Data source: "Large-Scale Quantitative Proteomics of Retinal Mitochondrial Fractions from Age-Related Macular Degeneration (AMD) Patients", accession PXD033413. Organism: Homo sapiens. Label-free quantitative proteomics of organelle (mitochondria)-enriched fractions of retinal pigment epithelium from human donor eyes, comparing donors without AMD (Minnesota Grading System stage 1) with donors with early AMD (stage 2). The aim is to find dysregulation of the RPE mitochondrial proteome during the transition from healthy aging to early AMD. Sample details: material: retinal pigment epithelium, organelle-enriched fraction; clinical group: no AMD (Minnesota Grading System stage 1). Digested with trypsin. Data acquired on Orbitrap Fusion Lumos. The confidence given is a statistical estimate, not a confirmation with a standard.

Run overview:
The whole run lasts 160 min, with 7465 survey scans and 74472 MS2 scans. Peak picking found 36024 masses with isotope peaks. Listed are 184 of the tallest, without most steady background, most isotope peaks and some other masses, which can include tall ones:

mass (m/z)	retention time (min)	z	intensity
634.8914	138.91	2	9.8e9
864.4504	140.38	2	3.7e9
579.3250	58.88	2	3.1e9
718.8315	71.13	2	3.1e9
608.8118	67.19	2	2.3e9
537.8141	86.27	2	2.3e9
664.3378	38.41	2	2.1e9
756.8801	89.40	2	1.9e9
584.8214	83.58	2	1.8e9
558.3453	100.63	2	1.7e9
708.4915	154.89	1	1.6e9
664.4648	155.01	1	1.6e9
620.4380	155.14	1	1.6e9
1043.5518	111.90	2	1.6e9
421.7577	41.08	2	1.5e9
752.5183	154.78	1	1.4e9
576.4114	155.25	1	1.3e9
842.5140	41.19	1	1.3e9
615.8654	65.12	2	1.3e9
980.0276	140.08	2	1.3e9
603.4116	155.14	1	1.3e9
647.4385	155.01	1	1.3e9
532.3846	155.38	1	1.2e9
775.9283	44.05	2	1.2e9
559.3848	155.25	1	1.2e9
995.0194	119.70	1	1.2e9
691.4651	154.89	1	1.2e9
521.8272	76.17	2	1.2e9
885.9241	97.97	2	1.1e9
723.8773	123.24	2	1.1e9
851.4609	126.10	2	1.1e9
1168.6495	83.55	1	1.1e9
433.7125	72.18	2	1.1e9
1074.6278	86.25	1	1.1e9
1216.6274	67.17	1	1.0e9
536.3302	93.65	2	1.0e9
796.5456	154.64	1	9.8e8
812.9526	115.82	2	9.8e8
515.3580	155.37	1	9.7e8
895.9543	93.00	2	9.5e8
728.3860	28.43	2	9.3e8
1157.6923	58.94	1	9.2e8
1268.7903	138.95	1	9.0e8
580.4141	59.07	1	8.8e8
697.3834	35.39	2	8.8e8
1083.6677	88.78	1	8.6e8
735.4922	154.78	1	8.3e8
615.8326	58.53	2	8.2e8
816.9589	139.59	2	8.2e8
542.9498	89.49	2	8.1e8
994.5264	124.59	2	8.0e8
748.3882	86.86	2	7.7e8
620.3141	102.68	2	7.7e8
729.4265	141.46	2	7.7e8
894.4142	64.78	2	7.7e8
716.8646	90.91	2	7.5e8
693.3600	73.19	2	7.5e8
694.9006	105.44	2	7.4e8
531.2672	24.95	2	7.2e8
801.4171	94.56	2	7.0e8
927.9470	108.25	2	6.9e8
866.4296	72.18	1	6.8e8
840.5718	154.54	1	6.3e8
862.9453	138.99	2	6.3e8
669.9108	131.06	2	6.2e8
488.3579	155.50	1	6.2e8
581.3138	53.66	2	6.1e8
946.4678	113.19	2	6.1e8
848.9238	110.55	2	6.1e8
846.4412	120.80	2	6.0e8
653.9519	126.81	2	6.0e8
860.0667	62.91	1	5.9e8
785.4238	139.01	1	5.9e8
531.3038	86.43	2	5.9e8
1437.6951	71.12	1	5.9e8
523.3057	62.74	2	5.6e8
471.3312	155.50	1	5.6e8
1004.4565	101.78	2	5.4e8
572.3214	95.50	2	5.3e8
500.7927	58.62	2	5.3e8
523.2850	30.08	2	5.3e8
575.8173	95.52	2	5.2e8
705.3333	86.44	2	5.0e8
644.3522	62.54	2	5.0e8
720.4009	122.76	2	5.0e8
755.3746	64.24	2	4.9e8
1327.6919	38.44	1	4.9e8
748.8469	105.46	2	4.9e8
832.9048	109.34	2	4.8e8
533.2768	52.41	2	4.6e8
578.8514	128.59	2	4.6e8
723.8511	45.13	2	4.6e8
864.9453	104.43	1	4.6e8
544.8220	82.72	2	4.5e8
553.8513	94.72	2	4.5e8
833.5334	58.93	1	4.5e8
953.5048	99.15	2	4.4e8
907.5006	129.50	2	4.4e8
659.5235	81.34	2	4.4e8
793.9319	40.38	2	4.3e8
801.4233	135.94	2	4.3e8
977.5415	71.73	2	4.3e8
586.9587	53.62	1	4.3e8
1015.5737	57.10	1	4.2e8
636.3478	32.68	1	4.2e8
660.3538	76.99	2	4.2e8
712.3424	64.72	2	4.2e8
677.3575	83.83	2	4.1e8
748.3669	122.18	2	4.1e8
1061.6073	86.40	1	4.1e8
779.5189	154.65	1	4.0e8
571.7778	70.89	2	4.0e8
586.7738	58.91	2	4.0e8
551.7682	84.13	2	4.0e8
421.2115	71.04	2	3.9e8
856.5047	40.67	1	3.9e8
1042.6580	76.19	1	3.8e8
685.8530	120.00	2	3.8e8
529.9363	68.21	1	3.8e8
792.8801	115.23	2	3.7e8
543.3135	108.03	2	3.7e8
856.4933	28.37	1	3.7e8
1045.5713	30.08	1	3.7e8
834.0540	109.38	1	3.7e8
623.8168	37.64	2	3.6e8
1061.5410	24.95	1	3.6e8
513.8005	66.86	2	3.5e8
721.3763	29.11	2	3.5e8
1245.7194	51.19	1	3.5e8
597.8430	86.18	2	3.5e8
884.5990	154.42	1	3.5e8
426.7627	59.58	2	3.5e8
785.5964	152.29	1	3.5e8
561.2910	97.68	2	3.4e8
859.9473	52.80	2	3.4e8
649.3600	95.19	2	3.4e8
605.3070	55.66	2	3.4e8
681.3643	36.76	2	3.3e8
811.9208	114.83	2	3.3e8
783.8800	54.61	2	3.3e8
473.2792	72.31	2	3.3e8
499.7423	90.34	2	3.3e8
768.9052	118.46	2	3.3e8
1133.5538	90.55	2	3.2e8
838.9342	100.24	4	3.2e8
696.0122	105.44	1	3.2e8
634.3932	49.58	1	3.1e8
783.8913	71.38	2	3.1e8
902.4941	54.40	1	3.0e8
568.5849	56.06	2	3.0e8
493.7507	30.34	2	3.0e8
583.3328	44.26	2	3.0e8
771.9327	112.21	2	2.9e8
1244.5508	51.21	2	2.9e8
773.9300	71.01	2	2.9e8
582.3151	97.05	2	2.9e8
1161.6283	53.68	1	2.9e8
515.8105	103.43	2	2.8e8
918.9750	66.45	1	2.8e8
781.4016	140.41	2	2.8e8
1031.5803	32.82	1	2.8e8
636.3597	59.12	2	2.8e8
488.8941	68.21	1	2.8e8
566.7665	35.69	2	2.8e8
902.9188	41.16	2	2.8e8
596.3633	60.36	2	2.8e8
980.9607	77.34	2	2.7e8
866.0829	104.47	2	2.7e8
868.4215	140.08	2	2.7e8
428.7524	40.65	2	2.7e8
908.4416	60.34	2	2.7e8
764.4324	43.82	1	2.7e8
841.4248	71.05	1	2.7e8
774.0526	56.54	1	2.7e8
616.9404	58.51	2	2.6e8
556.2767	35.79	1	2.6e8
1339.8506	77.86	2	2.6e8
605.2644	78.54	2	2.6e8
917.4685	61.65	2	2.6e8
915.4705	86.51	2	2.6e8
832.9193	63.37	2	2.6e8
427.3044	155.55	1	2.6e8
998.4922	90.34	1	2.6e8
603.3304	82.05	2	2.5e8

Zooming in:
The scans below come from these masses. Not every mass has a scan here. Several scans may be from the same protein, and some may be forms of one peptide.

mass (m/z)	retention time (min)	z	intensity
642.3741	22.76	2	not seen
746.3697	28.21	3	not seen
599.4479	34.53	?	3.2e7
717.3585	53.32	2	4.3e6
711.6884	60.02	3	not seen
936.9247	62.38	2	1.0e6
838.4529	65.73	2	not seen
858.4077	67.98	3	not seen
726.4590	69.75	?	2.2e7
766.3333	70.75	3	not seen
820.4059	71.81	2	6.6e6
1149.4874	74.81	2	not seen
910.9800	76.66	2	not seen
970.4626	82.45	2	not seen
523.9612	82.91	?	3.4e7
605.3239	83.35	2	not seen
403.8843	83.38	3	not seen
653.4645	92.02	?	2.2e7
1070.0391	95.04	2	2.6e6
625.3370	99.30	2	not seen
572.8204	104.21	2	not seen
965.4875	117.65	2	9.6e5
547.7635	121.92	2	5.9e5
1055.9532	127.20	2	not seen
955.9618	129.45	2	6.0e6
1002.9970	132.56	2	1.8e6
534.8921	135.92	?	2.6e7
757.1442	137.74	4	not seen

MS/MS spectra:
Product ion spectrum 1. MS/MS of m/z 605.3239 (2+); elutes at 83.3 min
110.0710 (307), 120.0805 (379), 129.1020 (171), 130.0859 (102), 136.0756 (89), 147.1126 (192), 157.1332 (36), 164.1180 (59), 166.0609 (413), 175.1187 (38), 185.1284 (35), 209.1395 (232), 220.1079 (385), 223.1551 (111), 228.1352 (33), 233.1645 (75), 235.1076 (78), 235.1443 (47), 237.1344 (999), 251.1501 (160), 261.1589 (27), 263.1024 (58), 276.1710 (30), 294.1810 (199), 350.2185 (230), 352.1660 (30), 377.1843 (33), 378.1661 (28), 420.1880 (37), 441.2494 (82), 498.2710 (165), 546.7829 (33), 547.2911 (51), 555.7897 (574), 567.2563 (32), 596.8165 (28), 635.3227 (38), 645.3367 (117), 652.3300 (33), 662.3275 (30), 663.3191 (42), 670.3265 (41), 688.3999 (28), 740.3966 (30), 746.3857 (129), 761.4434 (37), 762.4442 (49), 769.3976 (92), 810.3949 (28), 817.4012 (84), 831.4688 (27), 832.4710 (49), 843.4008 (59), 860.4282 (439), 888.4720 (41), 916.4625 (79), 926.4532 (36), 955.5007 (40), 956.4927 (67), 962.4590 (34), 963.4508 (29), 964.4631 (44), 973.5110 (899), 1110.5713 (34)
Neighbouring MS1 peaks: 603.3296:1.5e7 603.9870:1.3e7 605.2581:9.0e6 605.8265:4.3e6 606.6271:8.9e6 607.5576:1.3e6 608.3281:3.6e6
Peak annotations: 147.1126: y1, 294.1810: y2, 441.2494: y3, 498.2710: y4, 645.3367: y5, 746.3857: y6, 860.4282: y7, 973.5110: y8, 1110.5713: y9, 555.7897: y9(2+), 237.1344: b2, 350.2185: b3, 769.3976: b7, 916.4625: b8, 129.1020: y1-18, 130.0859: y1-17, 276.1710: y2-18, 843.4008: y7-17, 955.5007: y8-18, 956.4927: y8-17, 546.7829: y9-18(2+), 209.1395: a2, 888.4720: a8, 223.1551: int. HL-28, 228.1352: int. LN, 251.1501: int. HL, 352.1660: int. FGF, 420.1880: int. NTFG, 110.0710: immonium H, 120.0805: immonium F
Possible identities:
  VHLNTFGFFK [very strong, 99%]

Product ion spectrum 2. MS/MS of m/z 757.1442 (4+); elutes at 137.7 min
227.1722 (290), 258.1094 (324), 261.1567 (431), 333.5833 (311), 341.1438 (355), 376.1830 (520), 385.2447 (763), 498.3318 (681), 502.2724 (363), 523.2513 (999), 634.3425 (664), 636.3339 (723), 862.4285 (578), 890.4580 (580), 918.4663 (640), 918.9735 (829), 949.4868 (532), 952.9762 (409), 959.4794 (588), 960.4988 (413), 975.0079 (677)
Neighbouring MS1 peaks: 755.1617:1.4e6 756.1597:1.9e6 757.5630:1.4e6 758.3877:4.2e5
Peak annotations: 261.1567: y2, 376.1830: y3, 523.2513: y4, 636.3339: y5, 949.4868: y8, 959.4794: b8, 918.4663: b15(2+), 975.0079: b16(2+), 960.4988: b24(3+), 258.1094: int. EQ, 918.9735: b15(2+) iso1
Possible identities:
  DYKPNLDLLEQQHQLIQEALIFDNK [strong, 90%]

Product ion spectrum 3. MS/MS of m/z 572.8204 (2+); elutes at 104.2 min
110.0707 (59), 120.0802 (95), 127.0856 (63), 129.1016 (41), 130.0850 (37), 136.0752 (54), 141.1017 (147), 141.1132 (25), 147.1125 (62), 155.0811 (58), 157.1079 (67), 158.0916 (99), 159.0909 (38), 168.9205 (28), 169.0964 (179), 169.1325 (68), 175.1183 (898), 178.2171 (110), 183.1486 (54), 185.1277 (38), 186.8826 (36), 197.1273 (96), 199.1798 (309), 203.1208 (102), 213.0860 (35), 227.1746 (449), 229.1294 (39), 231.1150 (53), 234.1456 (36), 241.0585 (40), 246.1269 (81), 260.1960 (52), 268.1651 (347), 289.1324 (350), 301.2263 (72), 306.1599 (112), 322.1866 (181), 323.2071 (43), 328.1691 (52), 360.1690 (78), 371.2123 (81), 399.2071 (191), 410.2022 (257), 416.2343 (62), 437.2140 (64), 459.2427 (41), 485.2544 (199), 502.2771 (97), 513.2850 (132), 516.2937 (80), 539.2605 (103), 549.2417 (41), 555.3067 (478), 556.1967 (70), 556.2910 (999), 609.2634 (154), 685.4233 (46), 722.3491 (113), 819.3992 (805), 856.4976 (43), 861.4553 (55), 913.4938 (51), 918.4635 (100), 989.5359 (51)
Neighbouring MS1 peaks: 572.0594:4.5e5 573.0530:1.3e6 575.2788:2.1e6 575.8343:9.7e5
Peak annotations: 175.1183: y1, 322.1866: y2, 437.2140: y3, 609.2634: y5, 722.3491: y6, 819.3992: y7, 410.2022: y7(2+), 918.4635: y8, 227.1746: b2, 157.1079: y1-18, 158.0916: y1-17, 199.1798: a2, 268.1651: int. PLG, 120.0802: immonium F
Possible identities:
  LLVPLGDDFR [very strong, 99%]

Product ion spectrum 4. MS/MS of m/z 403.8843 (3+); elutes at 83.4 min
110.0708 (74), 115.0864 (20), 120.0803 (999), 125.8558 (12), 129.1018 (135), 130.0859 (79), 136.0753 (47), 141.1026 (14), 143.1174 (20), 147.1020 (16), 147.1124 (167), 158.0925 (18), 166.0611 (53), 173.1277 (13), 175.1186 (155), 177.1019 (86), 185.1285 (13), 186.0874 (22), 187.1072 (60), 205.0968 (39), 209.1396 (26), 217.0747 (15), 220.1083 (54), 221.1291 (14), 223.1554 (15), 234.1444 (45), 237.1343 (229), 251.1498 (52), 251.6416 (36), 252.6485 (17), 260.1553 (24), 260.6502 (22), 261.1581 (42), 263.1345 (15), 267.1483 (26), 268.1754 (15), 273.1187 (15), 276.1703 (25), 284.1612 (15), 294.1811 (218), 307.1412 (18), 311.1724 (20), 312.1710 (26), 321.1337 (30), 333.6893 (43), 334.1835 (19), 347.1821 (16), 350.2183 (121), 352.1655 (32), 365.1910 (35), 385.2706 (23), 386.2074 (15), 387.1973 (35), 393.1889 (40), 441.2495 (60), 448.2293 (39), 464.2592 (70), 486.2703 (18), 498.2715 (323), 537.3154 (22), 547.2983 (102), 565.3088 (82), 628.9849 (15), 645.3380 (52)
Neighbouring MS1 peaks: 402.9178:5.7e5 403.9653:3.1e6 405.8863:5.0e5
The same neutral mass as scan 1, at another charge and at about the same time. Recurring here: that scan's b2, b3, y1, y2, y3, y4 and y5.
Peak annotations: 147.1124: y1, 294.1811: y2, 441.2495: y3, 221.1291: y3(2+), 498.2715: y4, 645.3380: y5, 237.1343: b2, 350.2183: b3, 464.2592: b4, 565.3088: b5, 129.1018: y1-18, 130.0859: y1-17, 276.1703: y2-18, 547.2983: b5-18, 209.1396: a2, 537.3154: a5, 177.1019: int. FG-28, 205.0968: int. FG, 223.1554: int. HL-28, 251.1498: int. HL, 352.1655: int. FGF, 365.1910: int. HLN, 110.0708: immonium H, 120.0803: immonium F
Possible identities:
  VHLNTFGFFK [very strong, 99%]

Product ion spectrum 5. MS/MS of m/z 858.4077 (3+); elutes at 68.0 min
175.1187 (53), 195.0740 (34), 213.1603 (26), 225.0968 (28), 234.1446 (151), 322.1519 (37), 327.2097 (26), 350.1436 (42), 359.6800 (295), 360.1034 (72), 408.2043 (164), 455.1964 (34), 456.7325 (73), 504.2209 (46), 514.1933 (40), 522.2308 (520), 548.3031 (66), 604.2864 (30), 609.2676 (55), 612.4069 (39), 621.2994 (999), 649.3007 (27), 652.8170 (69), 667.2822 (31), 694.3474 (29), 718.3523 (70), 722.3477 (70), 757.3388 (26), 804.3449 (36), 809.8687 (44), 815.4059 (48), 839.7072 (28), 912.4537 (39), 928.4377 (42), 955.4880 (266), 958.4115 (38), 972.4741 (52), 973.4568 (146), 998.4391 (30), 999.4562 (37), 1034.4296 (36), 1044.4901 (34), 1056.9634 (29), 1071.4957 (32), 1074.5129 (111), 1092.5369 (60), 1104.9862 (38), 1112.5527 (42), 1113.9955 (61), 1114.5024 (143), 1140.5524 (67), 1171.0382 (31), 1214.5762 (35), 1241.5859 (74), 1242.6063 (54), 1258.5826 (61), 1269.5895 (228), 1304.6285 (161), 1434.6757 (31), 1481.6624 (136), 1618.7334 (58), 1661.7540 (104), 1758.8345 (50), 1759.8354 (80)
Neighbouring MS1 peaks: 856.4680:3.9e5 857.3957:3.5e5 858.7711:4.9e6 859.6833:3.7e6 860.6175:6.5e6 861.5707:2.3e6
Peak annotations: 234.1446: y2, 548.3031: y5, 955.4880: y8, 1092.5369: y9, 604.2864: y10(2+), 1304.6285: y11, 652.8170: y11(2+), 1661.7540: y14, 928.4377: y16(2+), 522.2308: b4, 621.2994: b5, 718.3523: b6, 359.6800: b6(2+), 815.4059: b7, 408.2043: b7(2+), 912.4537: b8, 456.7325: b8(2+), 1140.5524: b10, 1269.5895: b11, 1481.6624: b13, 1618.7334: b14, 809.8687: b14(2+), 1113.9955: b19(2+), 694.3474: y6-17, 504.2209: b4-18, 1104.9862: b19-18(2+), 1112.5527: a10, 350.1436: int. PDH, 455.1964: int. PPME, 609.2676: int. PFYSN, 649.3007: int. PPPPME, 722.3477: int. PFYSNI, 1114.5024: b19(2+) iso1
Possible identities:
  RSYDVPPPPMEPDHPFYSNISK [very strong, 99%]

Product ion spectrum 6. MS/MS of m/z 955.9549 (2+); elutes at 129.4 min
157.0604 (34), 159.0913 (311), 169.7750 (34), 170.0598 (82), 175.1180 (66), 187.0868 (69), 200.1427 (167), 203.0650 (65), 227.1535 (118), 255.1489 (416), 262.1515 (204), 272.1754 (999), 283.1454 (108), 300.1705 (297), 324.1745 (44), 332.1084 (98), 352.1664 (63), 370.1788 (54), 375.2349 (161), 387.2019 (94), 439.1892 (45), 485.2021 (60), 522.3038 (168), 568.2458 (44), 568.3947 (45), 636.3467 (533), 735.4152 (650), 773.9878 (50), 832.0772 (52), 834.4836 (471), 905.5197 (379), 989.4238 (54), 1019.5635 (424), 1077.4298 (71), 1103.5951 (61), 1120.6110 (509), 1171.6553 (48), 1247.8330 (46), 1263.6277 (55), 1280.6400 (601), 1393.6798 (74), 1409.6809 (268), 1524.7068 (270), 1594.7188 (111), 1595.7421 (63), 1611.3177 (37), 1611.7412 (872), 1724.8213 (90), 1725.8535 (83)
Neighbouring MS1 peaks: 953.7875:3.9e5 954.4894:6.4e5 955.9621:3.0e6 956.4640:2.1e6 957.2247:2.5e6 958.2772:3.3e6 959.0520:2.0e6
Peak annotations: 175.1180: y1, 262.1515: y2, 375.2349: y3, 522.3038: y4, 636.3467: y5, 735.4152: y6, 834.4836: y7, 905.5197: y8, 1019.5635: y9, 1120.6110: y10, 1280.6400: y11, 1409.6809: y12, 1524.7068: y13, 1611.7412: y14, 1724.8213: y15, 300.1705: b2, 387.2019: b3, 1077.4298: b9, 1594.7188: y14-17, 272.1754: a2, 203.0650: int. SD, 332.1084: int. SDE, 159.0913: immonium W
Possible identities:
  WLSDEC(+57.02)TNAVVNFLSR [very strong, 99%]

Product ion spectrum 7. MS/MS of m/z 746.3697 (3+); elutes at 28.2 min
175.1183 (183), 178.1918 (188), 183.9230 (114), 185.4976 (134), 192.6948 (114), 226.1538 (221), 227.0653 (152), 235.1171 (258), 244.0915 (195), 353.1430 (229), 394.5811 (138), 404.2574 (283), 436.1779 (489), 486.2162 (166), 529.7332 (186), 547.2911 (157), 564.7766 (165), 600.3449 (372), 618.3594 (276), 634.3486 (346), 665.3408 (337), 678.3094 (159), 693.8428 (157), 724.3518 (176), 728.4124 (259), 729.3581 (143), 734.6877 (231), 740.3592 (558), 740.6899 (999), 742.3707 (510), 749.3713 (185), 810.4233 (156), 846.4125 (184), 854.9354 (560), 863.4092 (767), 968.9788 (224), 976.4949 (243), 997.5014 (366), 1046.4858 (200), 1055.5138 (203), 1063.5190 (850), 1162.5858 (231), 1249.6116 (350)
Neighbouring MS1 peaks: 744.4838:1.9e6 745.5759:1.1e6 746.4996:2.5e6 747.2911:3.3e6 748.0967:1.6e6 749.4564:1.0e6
Peak annotations: 404.2574: y3, 634.3486: y5, 749.3713: y6, 863.4092: y7, 976.4949: y8, 1063.5190: y9, 1162.5858: y10, 1249.6116: y11, 693.8428: y12(2+), 742.3707: y13(2+), 854.9354: y15(2+), 968.9788: y17(2+), 997.5014: y18(2+), 244.0915: b2, 1046.4858: y9-17, 227.0653: b2-17, 486.2162: b9-17(2+), 529.7332: b10-17(2+), 740.3592: parent-18(3+), 740.6899: parent-17(3+), 226.1538: int. PK, 235.1171: int. PH, 547.2911: int. PKPHS
Possible identities:
  QDGPMPKPHSVSLNDTETRK [very strong, 99%]

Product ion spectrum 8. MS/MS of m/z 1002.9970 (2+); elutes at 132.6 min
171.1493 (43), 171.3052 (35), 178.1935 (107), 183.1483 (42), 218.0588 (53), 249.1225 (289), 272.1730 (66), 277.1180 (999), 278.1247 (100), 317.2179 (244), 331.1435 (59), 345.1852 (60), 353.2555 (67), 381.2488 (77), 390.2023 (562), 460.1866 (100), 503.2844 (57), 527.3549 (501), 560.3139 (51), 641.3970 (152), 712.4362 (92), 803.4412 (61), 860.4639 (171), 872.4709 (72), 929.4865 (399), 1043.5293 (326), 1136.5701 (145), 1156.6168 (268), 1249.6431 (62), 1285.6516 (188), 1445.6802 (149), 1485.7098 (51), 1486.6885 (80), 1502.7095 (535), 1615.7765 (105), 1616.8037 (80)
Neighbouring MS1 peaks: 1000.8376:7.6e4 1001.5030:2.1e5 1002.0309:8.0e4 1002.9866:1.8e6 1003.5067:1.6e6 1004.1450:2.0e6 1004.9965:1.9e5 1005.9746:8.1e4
Peak annotations: 317.2179: y3, 527.3549: y5, 641.3970: y6, 712.4362: y7, 872.4709: y8, 929.4865: y9, 1043.5293: y10, 1156.6168: y11, 1285.6516: y12, 1445.6802: y13, 1502.7095: y14, 1615.7765: y15, 277.1180: b2, 390.2023: b3, 503.2844: b4, 560.3139: b5, 249.1225: a2, 218.0588: int. GC(+57.02), 331.1435: int. LGC(+57.02), 381.2488: int. PLGL, 460.1866: int. LGC(+57.02)E
Possible identities:
  FELLGC(+57.02)ELNGC(+57.02)ANPLGLK [very strong, 99%]

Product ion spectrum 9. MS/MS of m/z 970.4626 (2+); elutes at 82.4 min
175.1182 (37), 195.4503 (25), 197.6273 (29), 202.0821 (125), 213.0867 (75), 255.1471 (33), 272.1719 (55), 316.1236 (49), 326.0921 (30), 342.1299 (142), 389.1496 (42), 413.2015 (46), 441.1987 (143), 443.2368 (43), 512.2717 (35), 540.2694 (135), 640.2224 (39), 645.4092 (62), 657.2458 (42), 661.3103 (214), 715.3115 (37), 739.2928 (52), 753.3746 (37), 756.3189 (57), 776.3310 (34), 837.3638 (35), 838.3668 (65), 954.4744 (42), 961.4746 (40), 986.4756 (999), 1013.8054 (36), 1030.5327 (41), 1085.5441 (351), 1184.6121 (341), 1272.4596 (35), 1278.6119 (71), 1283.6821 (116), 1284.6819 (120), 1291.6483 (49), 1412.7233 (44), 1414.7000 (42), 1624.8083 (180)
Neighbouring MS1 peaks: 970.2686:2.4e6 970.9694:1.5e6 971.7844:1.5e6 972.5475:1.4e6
Peak annotations: 175.1182: y1, 272.1719: y2, 443.2368: y4, 661.3103: y6, 776.3310: y7, 986.4756: y9, 1085.5441: y10, 1184.6121: y11, 1283.6821: y12, 1412.7233: y13, 1624.8083: y15, 202.0821: b2, 316.1236: b3, 657.2458: b6, 756.3189: b7, 255.1471: y2-17, 640.2224: b6-17, 739.2928: b7-17, 838.3668: b8-17, 213.0867: int. PD, 342.1299: int. PDE, 413.2015: int. PLDS, 441.1987: int. PDEV, 540.2694: int. PDEVV, 1284.6819: y12 iso1
Possible identities:
  NSNPDEVVVPLDSMGNPR [very strong, 99%]

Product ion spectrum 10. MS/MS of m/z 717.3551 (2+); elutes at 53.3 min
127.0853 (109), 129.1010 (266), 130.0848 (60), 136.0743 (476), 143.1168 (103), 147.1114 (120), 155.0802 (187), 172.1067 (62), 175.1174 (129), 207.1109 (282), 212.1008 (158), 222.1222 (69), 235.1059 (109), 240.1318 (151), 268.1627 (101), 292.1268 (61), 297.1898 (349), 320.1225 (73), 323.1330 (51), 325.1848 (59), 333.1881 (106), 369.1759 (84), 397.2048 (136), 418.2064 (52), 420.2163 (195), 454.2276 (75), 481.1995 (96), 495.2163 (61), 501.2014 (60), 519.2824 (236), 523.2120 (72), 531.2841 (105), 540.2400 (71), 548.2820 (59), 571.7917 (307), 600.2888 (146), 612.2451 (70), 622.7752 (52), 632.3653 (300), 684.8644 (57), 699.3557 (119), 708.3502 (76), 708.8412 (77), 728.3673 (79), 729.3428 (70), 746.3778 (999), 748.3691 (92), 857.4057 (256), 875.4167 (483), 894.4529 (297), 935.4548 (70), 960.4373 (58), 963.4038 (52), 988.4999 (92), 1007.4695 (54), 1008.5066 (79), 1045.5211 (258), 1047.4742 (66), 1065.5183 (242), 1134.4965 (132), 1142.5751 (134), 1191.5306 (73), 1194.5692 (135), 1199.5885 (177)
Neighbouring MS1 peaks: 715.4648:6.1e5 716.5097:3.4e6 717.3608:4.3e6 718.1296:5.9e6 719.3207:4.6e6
Peak annotations: 147.1114: y1, 548.2820: y5, 746.3778: y7, 875.4167: y8, 988.4999: y9, 1045.5211: y10, 1142.5751: y11, 571.7917: y11(2+), 1199.5885: y12, 235.1059: b2, 292.1268: b3, 129.1010: y1-18, 130.0848: y1-17, 728.3673: y7-18, 729.3428: y7-17, 857.4057: y8-18, 207.1109: a2, 708.3502: parent-18(2+), 708.8412: parent-17(2+), 127.0853: int. GP-28, 155.0802: int. GP, 212.1008: int. GPG, 268.1627: int. PGI, 325.1848: int. GPGI, 397.2048: int. PGIE, 136.0743: immonium Y
Possible identities:
  AYGPGIEPTGNMVK [strong, 90%]

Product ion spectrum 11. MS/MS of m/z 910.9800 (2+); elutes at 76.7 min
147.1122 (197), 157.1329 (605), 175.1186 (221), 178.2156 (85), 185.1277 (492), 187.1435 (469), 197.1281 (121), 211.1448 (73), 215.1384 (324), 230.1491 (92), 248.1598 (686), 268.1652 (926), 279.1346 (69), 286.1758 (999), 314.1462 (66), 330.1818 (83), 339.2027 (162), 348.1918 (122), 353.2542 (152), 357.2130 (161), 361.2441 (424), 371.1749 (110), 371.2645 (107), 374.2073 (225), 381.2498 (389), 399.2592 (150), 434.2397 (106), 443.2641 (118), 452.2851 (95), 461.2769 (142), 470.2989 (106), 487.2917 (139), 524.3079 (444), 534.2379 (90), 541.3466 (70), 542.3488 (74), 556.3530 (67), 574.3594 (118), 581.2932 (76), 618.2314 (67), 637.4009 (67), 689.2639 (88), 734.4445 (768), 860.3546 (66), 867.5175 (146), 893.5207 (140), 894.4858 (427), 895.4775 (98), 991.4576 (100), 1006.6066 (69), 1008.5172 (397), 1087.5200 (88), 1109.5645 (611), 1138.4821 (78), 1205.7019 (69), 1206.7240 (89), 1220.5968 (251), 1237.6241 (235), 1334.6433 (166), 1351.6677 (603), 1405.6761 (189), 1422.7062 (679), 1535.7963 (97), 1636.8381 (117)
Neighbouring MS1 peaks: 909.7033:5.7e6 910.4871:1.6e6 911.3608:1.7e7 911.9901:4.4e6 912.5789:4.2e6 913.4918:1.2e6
Peak annotations: 147.1122: y1, 248.1598: y2, 361.2441: y3, 524.3079: y4, 734.4445: y6, 1008.5172: y8, 1109.5645: y9, 1237.6241: y10, 1351.6677: y11, 1422.7062: y12, 1535.7963: y13, 1636.8381: y14, 185.1277: b2, 286.1758: b3, 399.2592: b4, 470.2989: b5, 1087.5200: b10, 230.1491: y2-18, 1220.5968: y10-17, 1334.6433: y11-17, 1405.6761: y12-17, 268.1652: b3-18, 381.2498: b4-18, 452.2851: b5-18, 157.1329: a2, 371.2645: a4, 187.1435: int. IT-28, 197.1281: int. IT-18, 211.1448: int. PL, 215.1384: int. IT, 314.1462: int. ANQ, 371.1749: int. C(+57.02)PL, 374.2073: int. PLY, 487.2917: int. PLYI, 534.2379: int. C(+57.02)PLY
Possible identities:
  AITIANQTNC(+57.02)PLYITK [very strong, 99%]

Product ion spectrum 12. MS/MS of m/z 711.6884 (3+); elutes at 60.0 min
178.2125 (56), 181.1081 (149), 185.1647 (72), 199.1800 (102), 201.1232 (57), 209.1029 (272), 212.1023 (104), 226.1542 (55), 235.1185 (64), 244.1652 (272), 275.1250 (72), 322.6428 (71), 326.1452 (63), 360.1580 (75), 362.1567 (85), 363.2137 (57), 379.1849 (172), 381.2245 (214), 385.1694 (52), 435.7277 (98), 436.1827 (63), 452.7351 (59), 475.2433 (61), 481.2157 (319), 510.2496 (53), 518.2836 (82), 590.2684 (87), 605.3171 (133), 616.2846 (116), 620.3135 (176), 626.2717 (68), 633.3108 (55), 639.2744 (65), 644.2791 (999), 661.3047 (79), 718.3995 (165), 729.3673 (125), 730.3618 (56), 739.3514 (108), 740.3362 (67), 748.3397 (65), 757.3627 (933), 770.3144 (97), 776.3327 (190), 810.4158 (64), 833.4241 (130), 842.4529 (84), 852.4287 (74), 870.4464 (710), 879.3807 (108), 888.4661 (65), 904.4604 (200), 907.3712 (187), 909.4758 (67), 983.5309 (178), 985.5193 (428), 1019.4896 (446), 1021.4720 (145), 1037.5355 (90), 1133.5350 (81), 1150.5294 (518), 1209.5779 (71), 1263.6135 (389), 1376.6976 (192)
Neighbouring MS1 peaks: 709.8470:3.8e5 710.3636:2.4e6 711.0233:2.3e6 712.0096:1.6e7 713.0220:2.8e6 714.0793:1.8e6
Peak annotations: 244.1652: y2, 381.2245: y3, 518.2836: y4, 605.3171: y5, 718.3995: y6, 833.4241: y7, 904.4604: y8, 452.7351: y8(2+), 1019.4896: y9, 510.2496: y9(2+), 1150.5294: y10, 1263.6135: y11, 1376.6976: y12, 209.1029: b2, 481.2157: b5, 644.2791: b6, 322.6428: b6(2+), 757.3627: b7, 379.1849: b7(2+), 870.4464: b8, 435.7277: b8(2+), 983.5309: b9, 226.1542: y2-18, 363.2137: y3-18, 626.2717: b6-18, 739.3514: b7-18, 740.3362: b7-17, 852.4287: b8-18, 181.1081: a2, 616.2846: a6, 729.3673: a7, 842.4529: a8, 201.1232: int. LS, 235.1185: int. HP, 275.1250: int. HH, 360.1580: int. IMD, 362.1567: int. SHH, 436.1827: int. TGNY, 475.2433: int. LSHH
Possible identities:
  HATGNYIIIMDADLSHHPK [very strong, 99%]

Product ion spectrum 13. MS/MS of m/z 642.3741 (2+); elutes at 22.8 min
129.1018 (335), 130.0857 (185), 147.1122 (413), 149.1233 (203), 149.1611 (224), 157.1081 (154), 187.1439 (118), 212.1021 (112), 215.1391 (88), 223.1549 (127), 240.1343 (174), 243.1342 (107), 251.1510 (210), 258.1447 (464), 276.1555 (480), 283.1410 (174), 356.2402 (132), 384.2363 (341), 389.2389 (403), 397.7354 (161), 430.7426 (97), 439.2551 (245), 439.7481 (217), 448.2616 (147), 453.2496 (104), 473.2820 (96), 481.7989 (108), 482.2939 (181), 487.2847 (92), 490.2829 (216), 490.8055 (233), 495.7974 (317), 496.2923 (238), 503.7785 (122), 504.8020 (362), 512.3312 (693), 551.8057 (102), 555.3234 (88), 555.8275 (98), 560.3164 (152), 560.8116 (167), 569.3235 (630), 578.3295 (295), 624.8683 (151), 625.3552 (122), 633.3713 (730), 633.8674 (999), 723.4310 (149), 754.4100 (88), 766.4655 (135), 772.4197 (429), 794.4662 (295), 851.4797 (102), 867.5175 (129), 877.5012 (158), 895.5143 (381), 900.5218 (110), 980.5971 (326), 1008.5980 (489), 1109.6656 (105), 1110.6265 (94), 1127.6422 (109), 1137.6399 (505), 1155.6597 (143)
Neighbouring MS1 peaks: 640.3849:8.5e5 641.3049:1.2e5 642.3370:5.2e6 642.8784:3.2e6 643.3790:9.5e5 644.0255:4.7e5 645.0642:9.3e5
Peak annotations: 147.1122: y1, 276.1555: y2, 389.2389: y3, 490.2829: y4, 772.4197: y7, 900.5218: y8, 1127.6422: y10, 384.2363: b3, 512.3312: b4, 723.4310: b6, 794.4662: b7, 397.7354: b7(2+), 895.5143: b8, 448.2616: b8(2+), 1008.5980: b9, 504.8020: b9(2+), 1137.6399: b10, 569.3235: b10(2+), 129.1018: y1-18, 130.0857: y1-17, 258.1447: y2-18, 754.4100: y7-18, 1110.6265: y10-17, 555.3234: y10-18(2+), 877.5012: b8-18, 439.2551: b8-18(2+), 439.7481: b8-17(2+), 495.7974: b9-18(2+), 496.2923: b9-17(2+), 560.3164: b10-18(2+), 560.8116: b10-17(2+), 356.2402: a3, 766.4655: a7, 867.5175: a8, 980.5971: a9, 633.3713: parent-18(2+), 633.8674: parent-17(2+), 187.1439: int. TL-28, 212.1021: int. PN, 215.1391: int. TL, 243.1342: int. LE, 283.1410: int. PNA, 555.8275: y10-18(2+) iso1
Possible identities:
  RQVKPNATLEK [very strong, 99%]

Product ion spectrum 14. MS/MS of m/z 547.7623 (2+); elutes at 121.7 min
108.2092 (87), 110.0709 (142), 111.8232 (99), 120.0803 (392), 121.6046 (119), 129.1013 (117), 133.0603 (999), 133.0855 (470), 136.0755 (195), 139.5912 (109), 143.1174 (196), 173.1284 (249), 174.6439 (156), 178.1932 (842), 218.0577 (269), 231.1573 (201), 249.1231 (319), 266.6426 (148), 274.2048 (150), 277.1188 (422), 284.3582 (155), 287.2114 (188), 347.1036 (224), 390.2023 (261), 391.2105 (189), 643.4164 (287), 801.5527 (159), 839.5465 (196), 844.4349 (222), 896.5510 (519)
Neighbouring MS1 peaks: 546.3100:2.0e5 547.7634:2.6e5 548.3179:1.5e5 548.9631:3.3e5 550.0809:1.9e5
Peak annotations: 133.0603: y1, 277.1188: b2, 390.2023: b3, 249.1231: a2, 347.1036: int. GC(+57.02)E, 120.0803: immonium F
Possible identities:
  FELLGC(+57.02)ELN [weak, 45%]
  something unlisted [weak, 55%]

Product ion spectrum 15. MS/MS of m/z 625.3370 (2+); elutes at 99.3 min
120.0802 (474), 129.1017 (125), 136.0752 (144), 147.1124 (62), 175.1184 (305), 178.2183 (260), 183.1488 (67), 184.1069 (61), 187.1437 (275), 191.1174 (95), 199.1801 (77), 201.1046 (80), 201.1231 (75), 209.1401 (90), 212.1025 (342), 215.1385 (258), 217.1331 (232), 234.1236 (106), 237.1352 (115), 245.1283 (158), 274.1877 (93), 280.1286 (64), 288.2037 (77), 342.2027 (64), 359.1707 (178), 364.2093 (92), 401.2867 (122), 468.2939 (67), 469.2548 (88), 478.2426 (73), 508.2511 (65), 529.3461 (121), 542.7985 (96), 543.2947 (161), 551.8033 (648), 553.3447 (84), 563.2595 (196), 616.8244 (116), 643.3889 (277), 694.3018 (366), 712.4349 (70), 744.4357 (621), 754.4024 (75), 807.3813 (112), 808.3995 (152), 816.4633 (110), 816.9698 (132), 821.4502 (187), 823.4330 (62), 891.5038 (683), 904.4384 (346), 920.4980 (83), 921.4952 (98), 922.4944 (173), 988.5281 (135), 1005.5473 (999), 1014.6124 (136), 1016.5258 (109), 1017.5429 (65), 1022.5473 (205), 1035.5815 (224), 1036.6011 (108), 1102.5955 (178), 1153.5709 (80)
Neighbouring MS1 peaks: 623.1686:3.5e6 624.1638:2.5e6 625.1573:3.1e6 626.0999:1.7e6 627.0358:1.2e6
Peak annotations: 175.1184: y1, 288.2037: y2, 401.2867: y3, 529.3461: y4, 643.3889: y5, 744.4357: y6, 891.5038: y7, 1005.5473: y8, 1102.5955: y9, 551.8033: y9(2+), 245.1283: b2, 359.1707: b3, 364.2093: y6-17(2+), 988.5281: y8-17, 542.7985: y9-18(2+), 543.2947: y9-17(2+), 217.1331: a2, 616.8244: parent-17(2+), 184.1069: int. PN-28, 212.1025: int. PN, 120.0802: immonium F
Possible identities:
  FPNFTNQLLR [very strong, 99%]
Looks chimeric with: AFIHWVSQPLMC(+57.02)EVR, 3+, precursor 624.98. Ions: 274.1877: y2, 469.2548: b4, 563.2595: y4, 694.3018: y5, 754.4024: b6, 807.3813: y6, 904.4384: y7

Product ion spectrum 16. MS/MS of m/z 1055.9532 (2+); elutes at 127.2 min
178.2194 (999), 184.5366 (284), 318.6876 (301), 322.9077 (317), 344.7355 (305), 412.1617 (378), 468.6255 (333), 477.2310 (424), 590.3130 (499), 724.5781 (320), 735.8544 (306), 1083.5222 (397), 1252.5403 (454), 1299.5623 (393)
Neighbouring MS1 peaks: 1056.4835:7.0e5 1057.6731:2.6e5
Peak annotations: 477.2310: y5, 590.3130: y6, 1252.5403: y11, 412.1617: b4-18
Possible identities:
  EGGWDSVQDWM(+15.99)DVLSGGEK [weak, 60%]
  something unlisted [weak, 40%]

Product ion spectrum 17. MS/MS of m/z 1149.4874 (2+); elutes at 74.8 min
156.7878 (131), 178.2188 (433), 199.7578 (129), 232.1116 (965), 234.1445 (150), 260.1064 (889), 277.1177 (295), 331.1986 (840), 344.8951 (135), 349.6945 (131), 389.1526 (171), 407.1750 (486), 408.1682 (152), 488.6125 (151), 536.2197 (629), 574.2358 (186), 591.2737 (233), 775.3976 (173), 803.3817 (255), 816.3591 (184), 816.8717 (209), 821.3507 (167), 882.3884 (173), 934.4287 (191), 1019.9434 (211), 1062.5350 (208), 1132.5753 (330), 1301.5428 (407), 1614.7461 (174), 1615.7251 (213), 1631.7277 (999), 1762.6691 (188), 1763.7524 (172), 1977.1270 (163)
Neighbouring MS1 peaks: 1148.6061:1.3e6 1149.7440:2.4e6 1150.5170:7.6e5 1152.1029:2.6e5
Peak annotations: 234.1445: y2, 331.1986: y3, 591.2737: y5, 821.3507: y7, 934.4287: y8, 1631.7277: y14, 816.3591: y14(2+), 1019.9434: y17(2+), 260.1064: b2, 407.1750: b3, 536.2197: b4, 232.1116: a2, 277.1177: int. FE
Possible identities:
  C(+57.02)VFEMPNENDKLN(+0.98)DMEPSK [strong, 90%]

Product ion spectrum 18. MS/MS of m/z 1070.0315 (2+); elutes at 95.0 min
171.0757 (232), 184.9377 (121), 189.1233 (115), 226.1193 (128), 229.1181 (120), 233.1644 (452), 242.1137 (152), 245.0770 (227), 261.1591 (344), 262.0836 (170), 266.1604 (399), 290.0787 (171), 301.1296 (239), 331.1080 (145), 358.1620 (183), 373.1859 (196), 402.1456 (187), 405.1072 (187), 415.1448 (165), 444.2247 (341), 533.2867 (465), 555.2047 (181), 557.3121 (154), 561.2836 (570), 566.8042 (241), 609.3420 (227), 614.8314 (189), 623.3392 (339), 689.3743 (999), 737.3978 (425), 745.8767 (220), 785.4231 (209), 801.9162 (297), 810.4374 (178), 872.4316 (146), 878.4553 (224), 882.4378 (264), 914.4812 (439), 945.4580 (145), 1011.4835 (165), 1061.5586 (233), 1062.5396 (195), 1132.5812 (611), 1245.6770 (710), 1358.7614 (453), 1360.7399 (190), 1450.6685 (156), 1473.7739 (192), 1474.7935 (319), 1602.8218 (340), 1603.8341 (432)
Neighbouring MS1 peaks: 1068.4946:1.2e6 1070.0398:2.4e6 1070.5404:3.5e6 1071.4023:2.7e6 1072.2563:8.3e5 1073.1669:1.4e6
Peak annotations: 189.1233: y2, 1450.6685: y13, 261.1591: b2, 561.2836: b4, 689.3743: b5, 914.4812: b7, 1061.5586: b8, 1132.5812: b9, 566.8042: b9(2+), 1245.6770: b10, 623.3392: b10(2+), 1358.7614: b11, 1473.7739: b12, 737.3978: b12(2+), 1602.8218: b13, 801.9162: b13(2+), 1011.4835: b17(2+), 614.8314: b10-17(2+), 233.1644: a2, 533.2867: a4, 226.1193: int. PQ, 229.1181: int. LD, 245.0770: int. DE, 262.0836: int. C(+57.02)T, 266.1604: int. HK, 290.0787: int. EC(+57.02), 301.1296: int. YH, 358.1620: int. LDE, 373.1859: int. PQF, 405.1072: int. DEC(+57.02), 444.2247: int. PQFA, 1603.8341: b13 iso1
Possible identities:
  LFYHKPQFAILDEC(+57.02)TSAV [very strong, 99%]

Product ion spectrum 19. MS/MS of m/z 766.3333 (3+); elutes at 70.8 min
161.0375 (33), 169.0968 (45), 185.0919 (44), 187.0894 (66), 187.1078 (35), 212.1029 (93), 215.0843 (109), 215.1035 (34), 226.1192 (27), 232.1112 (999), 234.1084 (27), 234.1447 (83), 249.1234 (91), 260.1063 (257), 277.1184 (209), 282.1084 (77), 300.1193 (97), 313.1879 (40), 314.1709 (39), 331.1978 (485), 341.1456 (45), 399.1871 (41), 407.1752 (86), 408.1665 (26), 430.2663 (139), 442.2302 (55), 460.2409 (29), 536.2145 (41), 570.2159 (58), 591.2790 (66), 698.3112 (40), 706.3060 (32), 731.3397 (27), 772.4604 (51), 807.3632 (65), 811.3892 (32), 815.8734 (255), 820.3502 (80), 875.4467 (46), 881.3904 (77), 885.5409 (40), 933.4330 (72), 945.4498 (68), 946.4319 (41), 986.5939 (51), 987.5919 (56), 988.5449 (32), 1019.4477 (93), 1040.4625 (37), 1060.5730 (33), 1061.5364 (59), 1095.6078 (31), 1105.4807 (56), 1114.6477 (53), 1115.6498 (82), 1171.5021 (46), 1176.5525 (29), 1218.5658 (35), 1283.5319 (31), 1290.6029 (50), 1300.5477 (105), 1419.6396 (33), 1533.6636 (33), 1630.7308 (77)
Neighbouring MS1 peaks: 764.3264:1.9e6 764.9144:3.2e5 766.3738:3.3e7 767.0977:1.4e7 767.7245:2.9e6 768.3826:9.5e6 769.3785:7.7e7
Compared with scan 17, the neutral mass is about 0.98 Da lighter. The peaks in common include scan 17's b2, b3, b4, y2, y3 and y5. Moved by the same mass, divided by the ion's charge: scan 17's y7 to 820.3502, y8 to 933.4330, y14 to 1630.7308, y14(2+) to 815.8734, y17(2+) to 1019.4477.
Peak annotations: 234.1447: y2, 331.1978: y3, 460.2409: y4, 591.2790: y5, 706.3060: y6, 820.3502: y7, 933.4330: y8, 1061.5364: y9, 1176.5525: y10, 1290.6029: y11, 1419.6396: y12, 1630.7308: y14, 815.8734: y14(2+), 881.3904: y15(2+), 1019.4477: y17(2+), 260.1063: b2, 407.1752: b3, 536.2145: b4, 313.1879: y3-18, 314.1709: y3-17, 442.2302: y4-18, 807.3632: y14-17(2+), 232.1112: a2, 185.0919: int. PS, 212.1029: int. PN, 249.1234: int. FE-28, 277.1184: int. FE, 341.1456: int. PNE, 570.2159: int. PNEND, 698.3112: int. PNENDK
Possible identities:
  C(+57.02)VFEMPNENDKLNDMEPSK [very strong, 99%]

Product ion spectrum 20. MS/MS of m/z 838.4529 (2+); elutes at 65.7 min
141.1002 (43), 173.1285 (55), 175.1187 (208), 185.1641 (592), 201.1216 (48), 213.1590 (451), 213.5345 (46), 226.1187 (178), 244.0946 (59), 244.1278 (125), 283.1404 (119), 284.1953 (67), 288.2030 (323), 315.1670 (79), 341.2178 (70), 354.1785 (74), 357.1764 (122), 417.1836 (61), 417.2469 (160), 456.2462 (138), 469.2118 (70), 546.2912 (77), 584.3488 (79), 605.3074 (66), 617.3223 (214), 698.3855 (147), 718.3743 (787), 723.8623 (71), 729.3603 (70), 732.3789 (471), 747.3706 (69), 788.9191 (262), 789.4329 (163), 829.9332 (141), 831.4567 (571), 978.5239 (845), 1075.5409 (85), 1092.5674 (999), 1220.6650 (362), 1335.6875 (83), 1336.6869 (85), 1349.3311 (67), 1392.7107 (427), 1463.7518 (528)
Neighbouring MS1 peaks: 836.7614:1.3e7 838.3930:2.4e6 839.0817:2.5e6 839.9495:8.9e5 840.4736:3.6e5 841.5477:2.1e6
Peak annotations: 175.1187: y1, 288.2030: y2, 417.2469: y3, 546.2912: y4, 617.3223: y5, 718.3743: y6, 831.4567: y7, 978.5239: y8, 1092.5674: y9, 1220.6650: y10, 1335.6875: y11, 1392.7107: y12, 1463.7518: y13, 732.3789: y13(2+), 788.9191: y14(2+), 213.1590: b2, 284.1953: b3, 341.2178: b4, 456.2462: b5, 698.3855: b7, 1075.5409: y9-17, 723.8623: y13-17(2+), 185.1641: a2, 829.9332: parent-17(2+), 244.0946: int. AGD, 244.1278: int. DK, 357.1764: int. LAGD, 1336.6869: y11 iso1
Possible identities:
  VLAGDKNFITAEELR [very strong, 99%]

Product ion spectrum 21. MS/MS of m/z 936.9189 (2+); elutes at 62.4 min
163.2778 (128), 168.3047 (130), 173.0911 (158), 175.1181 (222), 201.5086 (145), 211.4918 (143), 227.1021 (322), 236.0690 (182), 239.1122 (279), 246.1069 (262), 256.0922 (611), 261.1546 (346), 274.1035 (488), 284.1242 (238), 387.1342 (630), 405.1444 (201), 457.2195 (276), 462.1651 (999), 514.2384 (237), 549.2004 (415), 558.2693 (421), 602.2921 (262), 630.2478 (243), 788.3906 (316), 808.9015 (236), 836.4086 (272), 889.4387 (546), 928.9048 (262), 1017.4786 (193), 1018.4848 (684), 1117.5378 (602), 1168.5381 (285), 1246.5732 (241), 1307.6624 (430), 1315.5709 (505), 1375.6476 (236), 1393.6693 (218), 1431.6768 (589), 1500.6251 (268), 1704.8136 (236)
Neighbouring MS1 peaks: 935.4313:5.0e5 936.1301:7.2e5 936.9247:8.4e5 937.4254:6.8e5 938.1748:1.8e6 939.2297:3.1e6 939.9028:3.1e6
Peak annotations: 236.0690: y2, 462.1651: y4, 549.2004: y5, 1315.5709: y12, 173.0911: b2, 457.2195: b4, 558.2693: b5, 1393.6693: b13-18, 284.1242: int. PEG
Possible identities:
  ATFHTPFSHLGQSPEGC(+57.02) [strong, 90%]

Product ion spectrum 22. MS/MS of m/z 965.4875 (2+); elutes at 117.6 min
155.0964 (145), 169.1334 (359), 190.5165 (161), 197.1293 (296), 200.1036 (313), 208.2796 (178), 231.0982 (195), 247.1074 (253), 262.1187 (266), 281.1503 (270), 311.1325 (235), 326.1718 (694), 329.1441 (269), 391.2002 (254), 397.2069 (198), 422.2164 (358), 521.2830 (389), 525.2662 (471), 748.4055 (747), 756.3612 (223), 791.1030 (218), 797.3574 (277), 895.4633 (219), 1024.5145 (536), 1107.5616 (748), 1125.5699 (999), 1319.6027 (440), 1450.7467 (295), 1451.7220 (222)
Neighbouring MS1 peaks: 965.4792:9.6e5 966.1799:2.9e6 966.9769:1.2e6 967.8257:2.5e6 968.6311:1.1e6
Peak annotations: 281.1503: y2, 422.2164: b4, 521.2830: b5, 748.4055: b7, 895.4633: b8, 1024.5145: b9, 1125.5699: b10, 1450.7467: b13, 391.2002: y3-18, 1107.5616: b10-18, 169.1334: int. PV-28, 197.1293: int. PV, 200.1036: int. AQ, 231.0982: int. ET, 311.1325: int. EAQ-18, 326.1718: int. PVE, 329.1441: int. EAQ, 397.2069: int. PVEA, 525.2662: int. PVEAQ
Possible identities:
  NAVHVNLFETPVEAQYV [very strong, 99%]

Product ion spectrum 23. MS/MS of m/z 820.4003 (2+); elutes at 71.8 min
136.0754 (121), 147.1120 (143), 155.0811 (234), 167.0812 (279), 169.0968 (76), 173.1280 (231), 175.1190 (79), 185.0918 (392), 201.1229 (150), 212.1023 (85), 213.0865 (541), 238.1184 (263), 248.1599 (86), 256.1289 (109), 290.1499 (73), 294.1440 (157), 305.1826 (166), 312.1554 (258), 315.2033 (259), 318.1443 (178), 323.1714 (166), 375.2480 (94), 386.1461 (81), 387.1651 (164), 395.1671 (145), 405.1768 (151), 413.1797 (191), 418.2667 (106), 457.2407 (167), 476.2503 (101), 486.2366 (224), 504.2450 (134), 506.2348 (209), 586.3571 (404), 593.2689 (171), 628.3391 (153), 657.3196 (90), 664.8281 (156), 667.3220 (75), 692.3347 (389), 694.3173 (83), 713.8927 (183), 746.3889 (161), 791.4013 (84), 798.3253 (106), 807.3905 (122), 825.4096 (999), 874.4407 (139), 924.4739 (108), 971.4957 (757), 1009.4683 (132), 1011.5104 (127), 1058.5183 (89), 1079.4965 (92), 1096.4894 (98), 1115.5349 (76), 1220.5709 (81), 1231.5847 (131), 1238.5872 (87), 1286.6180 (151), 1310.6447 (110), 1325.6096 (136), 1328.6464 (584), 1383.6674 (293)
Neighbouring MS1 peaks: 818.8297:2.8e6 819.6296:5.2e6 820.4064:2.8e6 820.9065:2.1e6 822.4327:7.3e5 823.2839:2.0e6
Peak annotations: 457.2407: y4, 657.3196: y6, 825.4096: y8, 924.4739: y9, 1011.5104: y10, 1231.5847: y12, 1328.6464: y13, 664.8281: y13(2+), 213.0865: b2, 312.1554: b3, 1310.6447: y13-18, 294.1440: b3-18, 185.0918: a2, 318.1443: int. PGY, 405.1768: int. PGYS, 504.2450: int. PGYSV, 506.2348: int. PAAEH, 593.2689: int. PAAEHS, 136.0754: immonium Y
Possible identities:
  DPVPGYSVPAAEHSTI [very strong, 99%]

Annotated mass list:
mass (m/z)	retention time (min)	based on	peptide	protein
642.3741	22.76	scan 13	RQVKPNATLEK	CERS4
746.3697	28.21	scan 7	QDGPMPKPHSVSLNDTETRK	VAPA
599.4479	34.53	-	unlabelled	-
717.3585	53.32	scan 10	AYGPGIEPTGNMVK	FLNA
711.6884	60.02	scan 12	HATGNYIIIMDADLSHHPK	DPM1
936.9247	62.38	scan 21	ATFHTPFSHLGQSPEGC(+57.02)	ECI2
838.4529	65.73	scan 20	VLAGDKNFITAEELR	ACTN4
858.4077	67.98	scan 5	RSYDVPPPPMEPDHPFYSNISK	PGAM1 (or a close relative)
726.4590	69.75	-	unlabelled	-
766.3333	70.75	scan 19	C(+57.02)VFEMPNENDKLNDMEPSK	VAPA
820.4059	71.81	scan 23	DPVPGYSVPAAEHSTI	NAMPT
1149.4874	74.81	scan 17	C(+57.02)VFEMPNENDKLN(+0.98)DMEPSK	VAPA
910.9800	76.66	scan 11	AITIANQTNC(+57.02)PLYITK	DPYSL2
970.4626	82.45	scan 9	NSNPDEVVVPLDSMGNPR	TRPV4
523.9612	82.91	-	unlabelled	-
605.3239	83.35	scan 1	VHLNTFGFFK	GPR107
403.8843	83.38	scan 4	VHLNTFGFFK	GPR107
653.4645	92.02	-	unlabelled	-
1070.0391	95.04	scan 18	LFYHKPQFAILDEC(+57.02)TSAV	ABCD3
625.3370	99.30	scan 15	FPNFTNQLLR	TRAPPC11
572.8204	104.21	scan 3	LLVPLGDDFR	MAN2A2
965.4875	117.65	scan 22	NAVHVNLFETPVEAQYV	MFGE8
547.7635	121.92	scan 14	FELLGC(+57.02)ELN (only a guess)	MFGE8, if the peptide is right
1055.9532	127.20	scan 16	EGGWDSVQDWM(+15.99)DVLSGGEK (uncertain)	ABCD3, if the peptide is right
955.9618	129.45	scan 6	WLSDEC(+57.02)TNAVVNFLSR	ECI2
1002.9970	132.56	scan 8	FELLGC(+57.02)ELNGC(+57.02)ANPLGLK	MFGE8
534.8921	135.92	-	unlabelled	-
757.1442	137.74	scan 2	DYKPNLDLLEQQHQLIQEALIFDNK	ACTN4

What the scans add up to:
- Scans 2 and 20: 2 peptides of Alpha-actinin-4 (ACTN4, O43707). These scans cover residues 699-723 and 854-868 of its 911 residues.
- Scans 6 and 21: 2 peptides of Enoyl-CoA delta isomerase 2 (ECI2, O75521). These scans cover residues 266-282 and 375-390 of its 394 residues.
- Scans 7, 17 and 19: 2 peptides of Vesicle-associated membrane protein-associated protein A (VAPA, Q9P0L0). These scans cover residues 128-146 and 155-174 of its 249 residues.
- Scans 8 and 22: 2 peptides of Lactadherin (MFGE8, Q08431). These scans cover residues 189-205 and 220-237 of its 387 residues. Scan 14 may belong here too.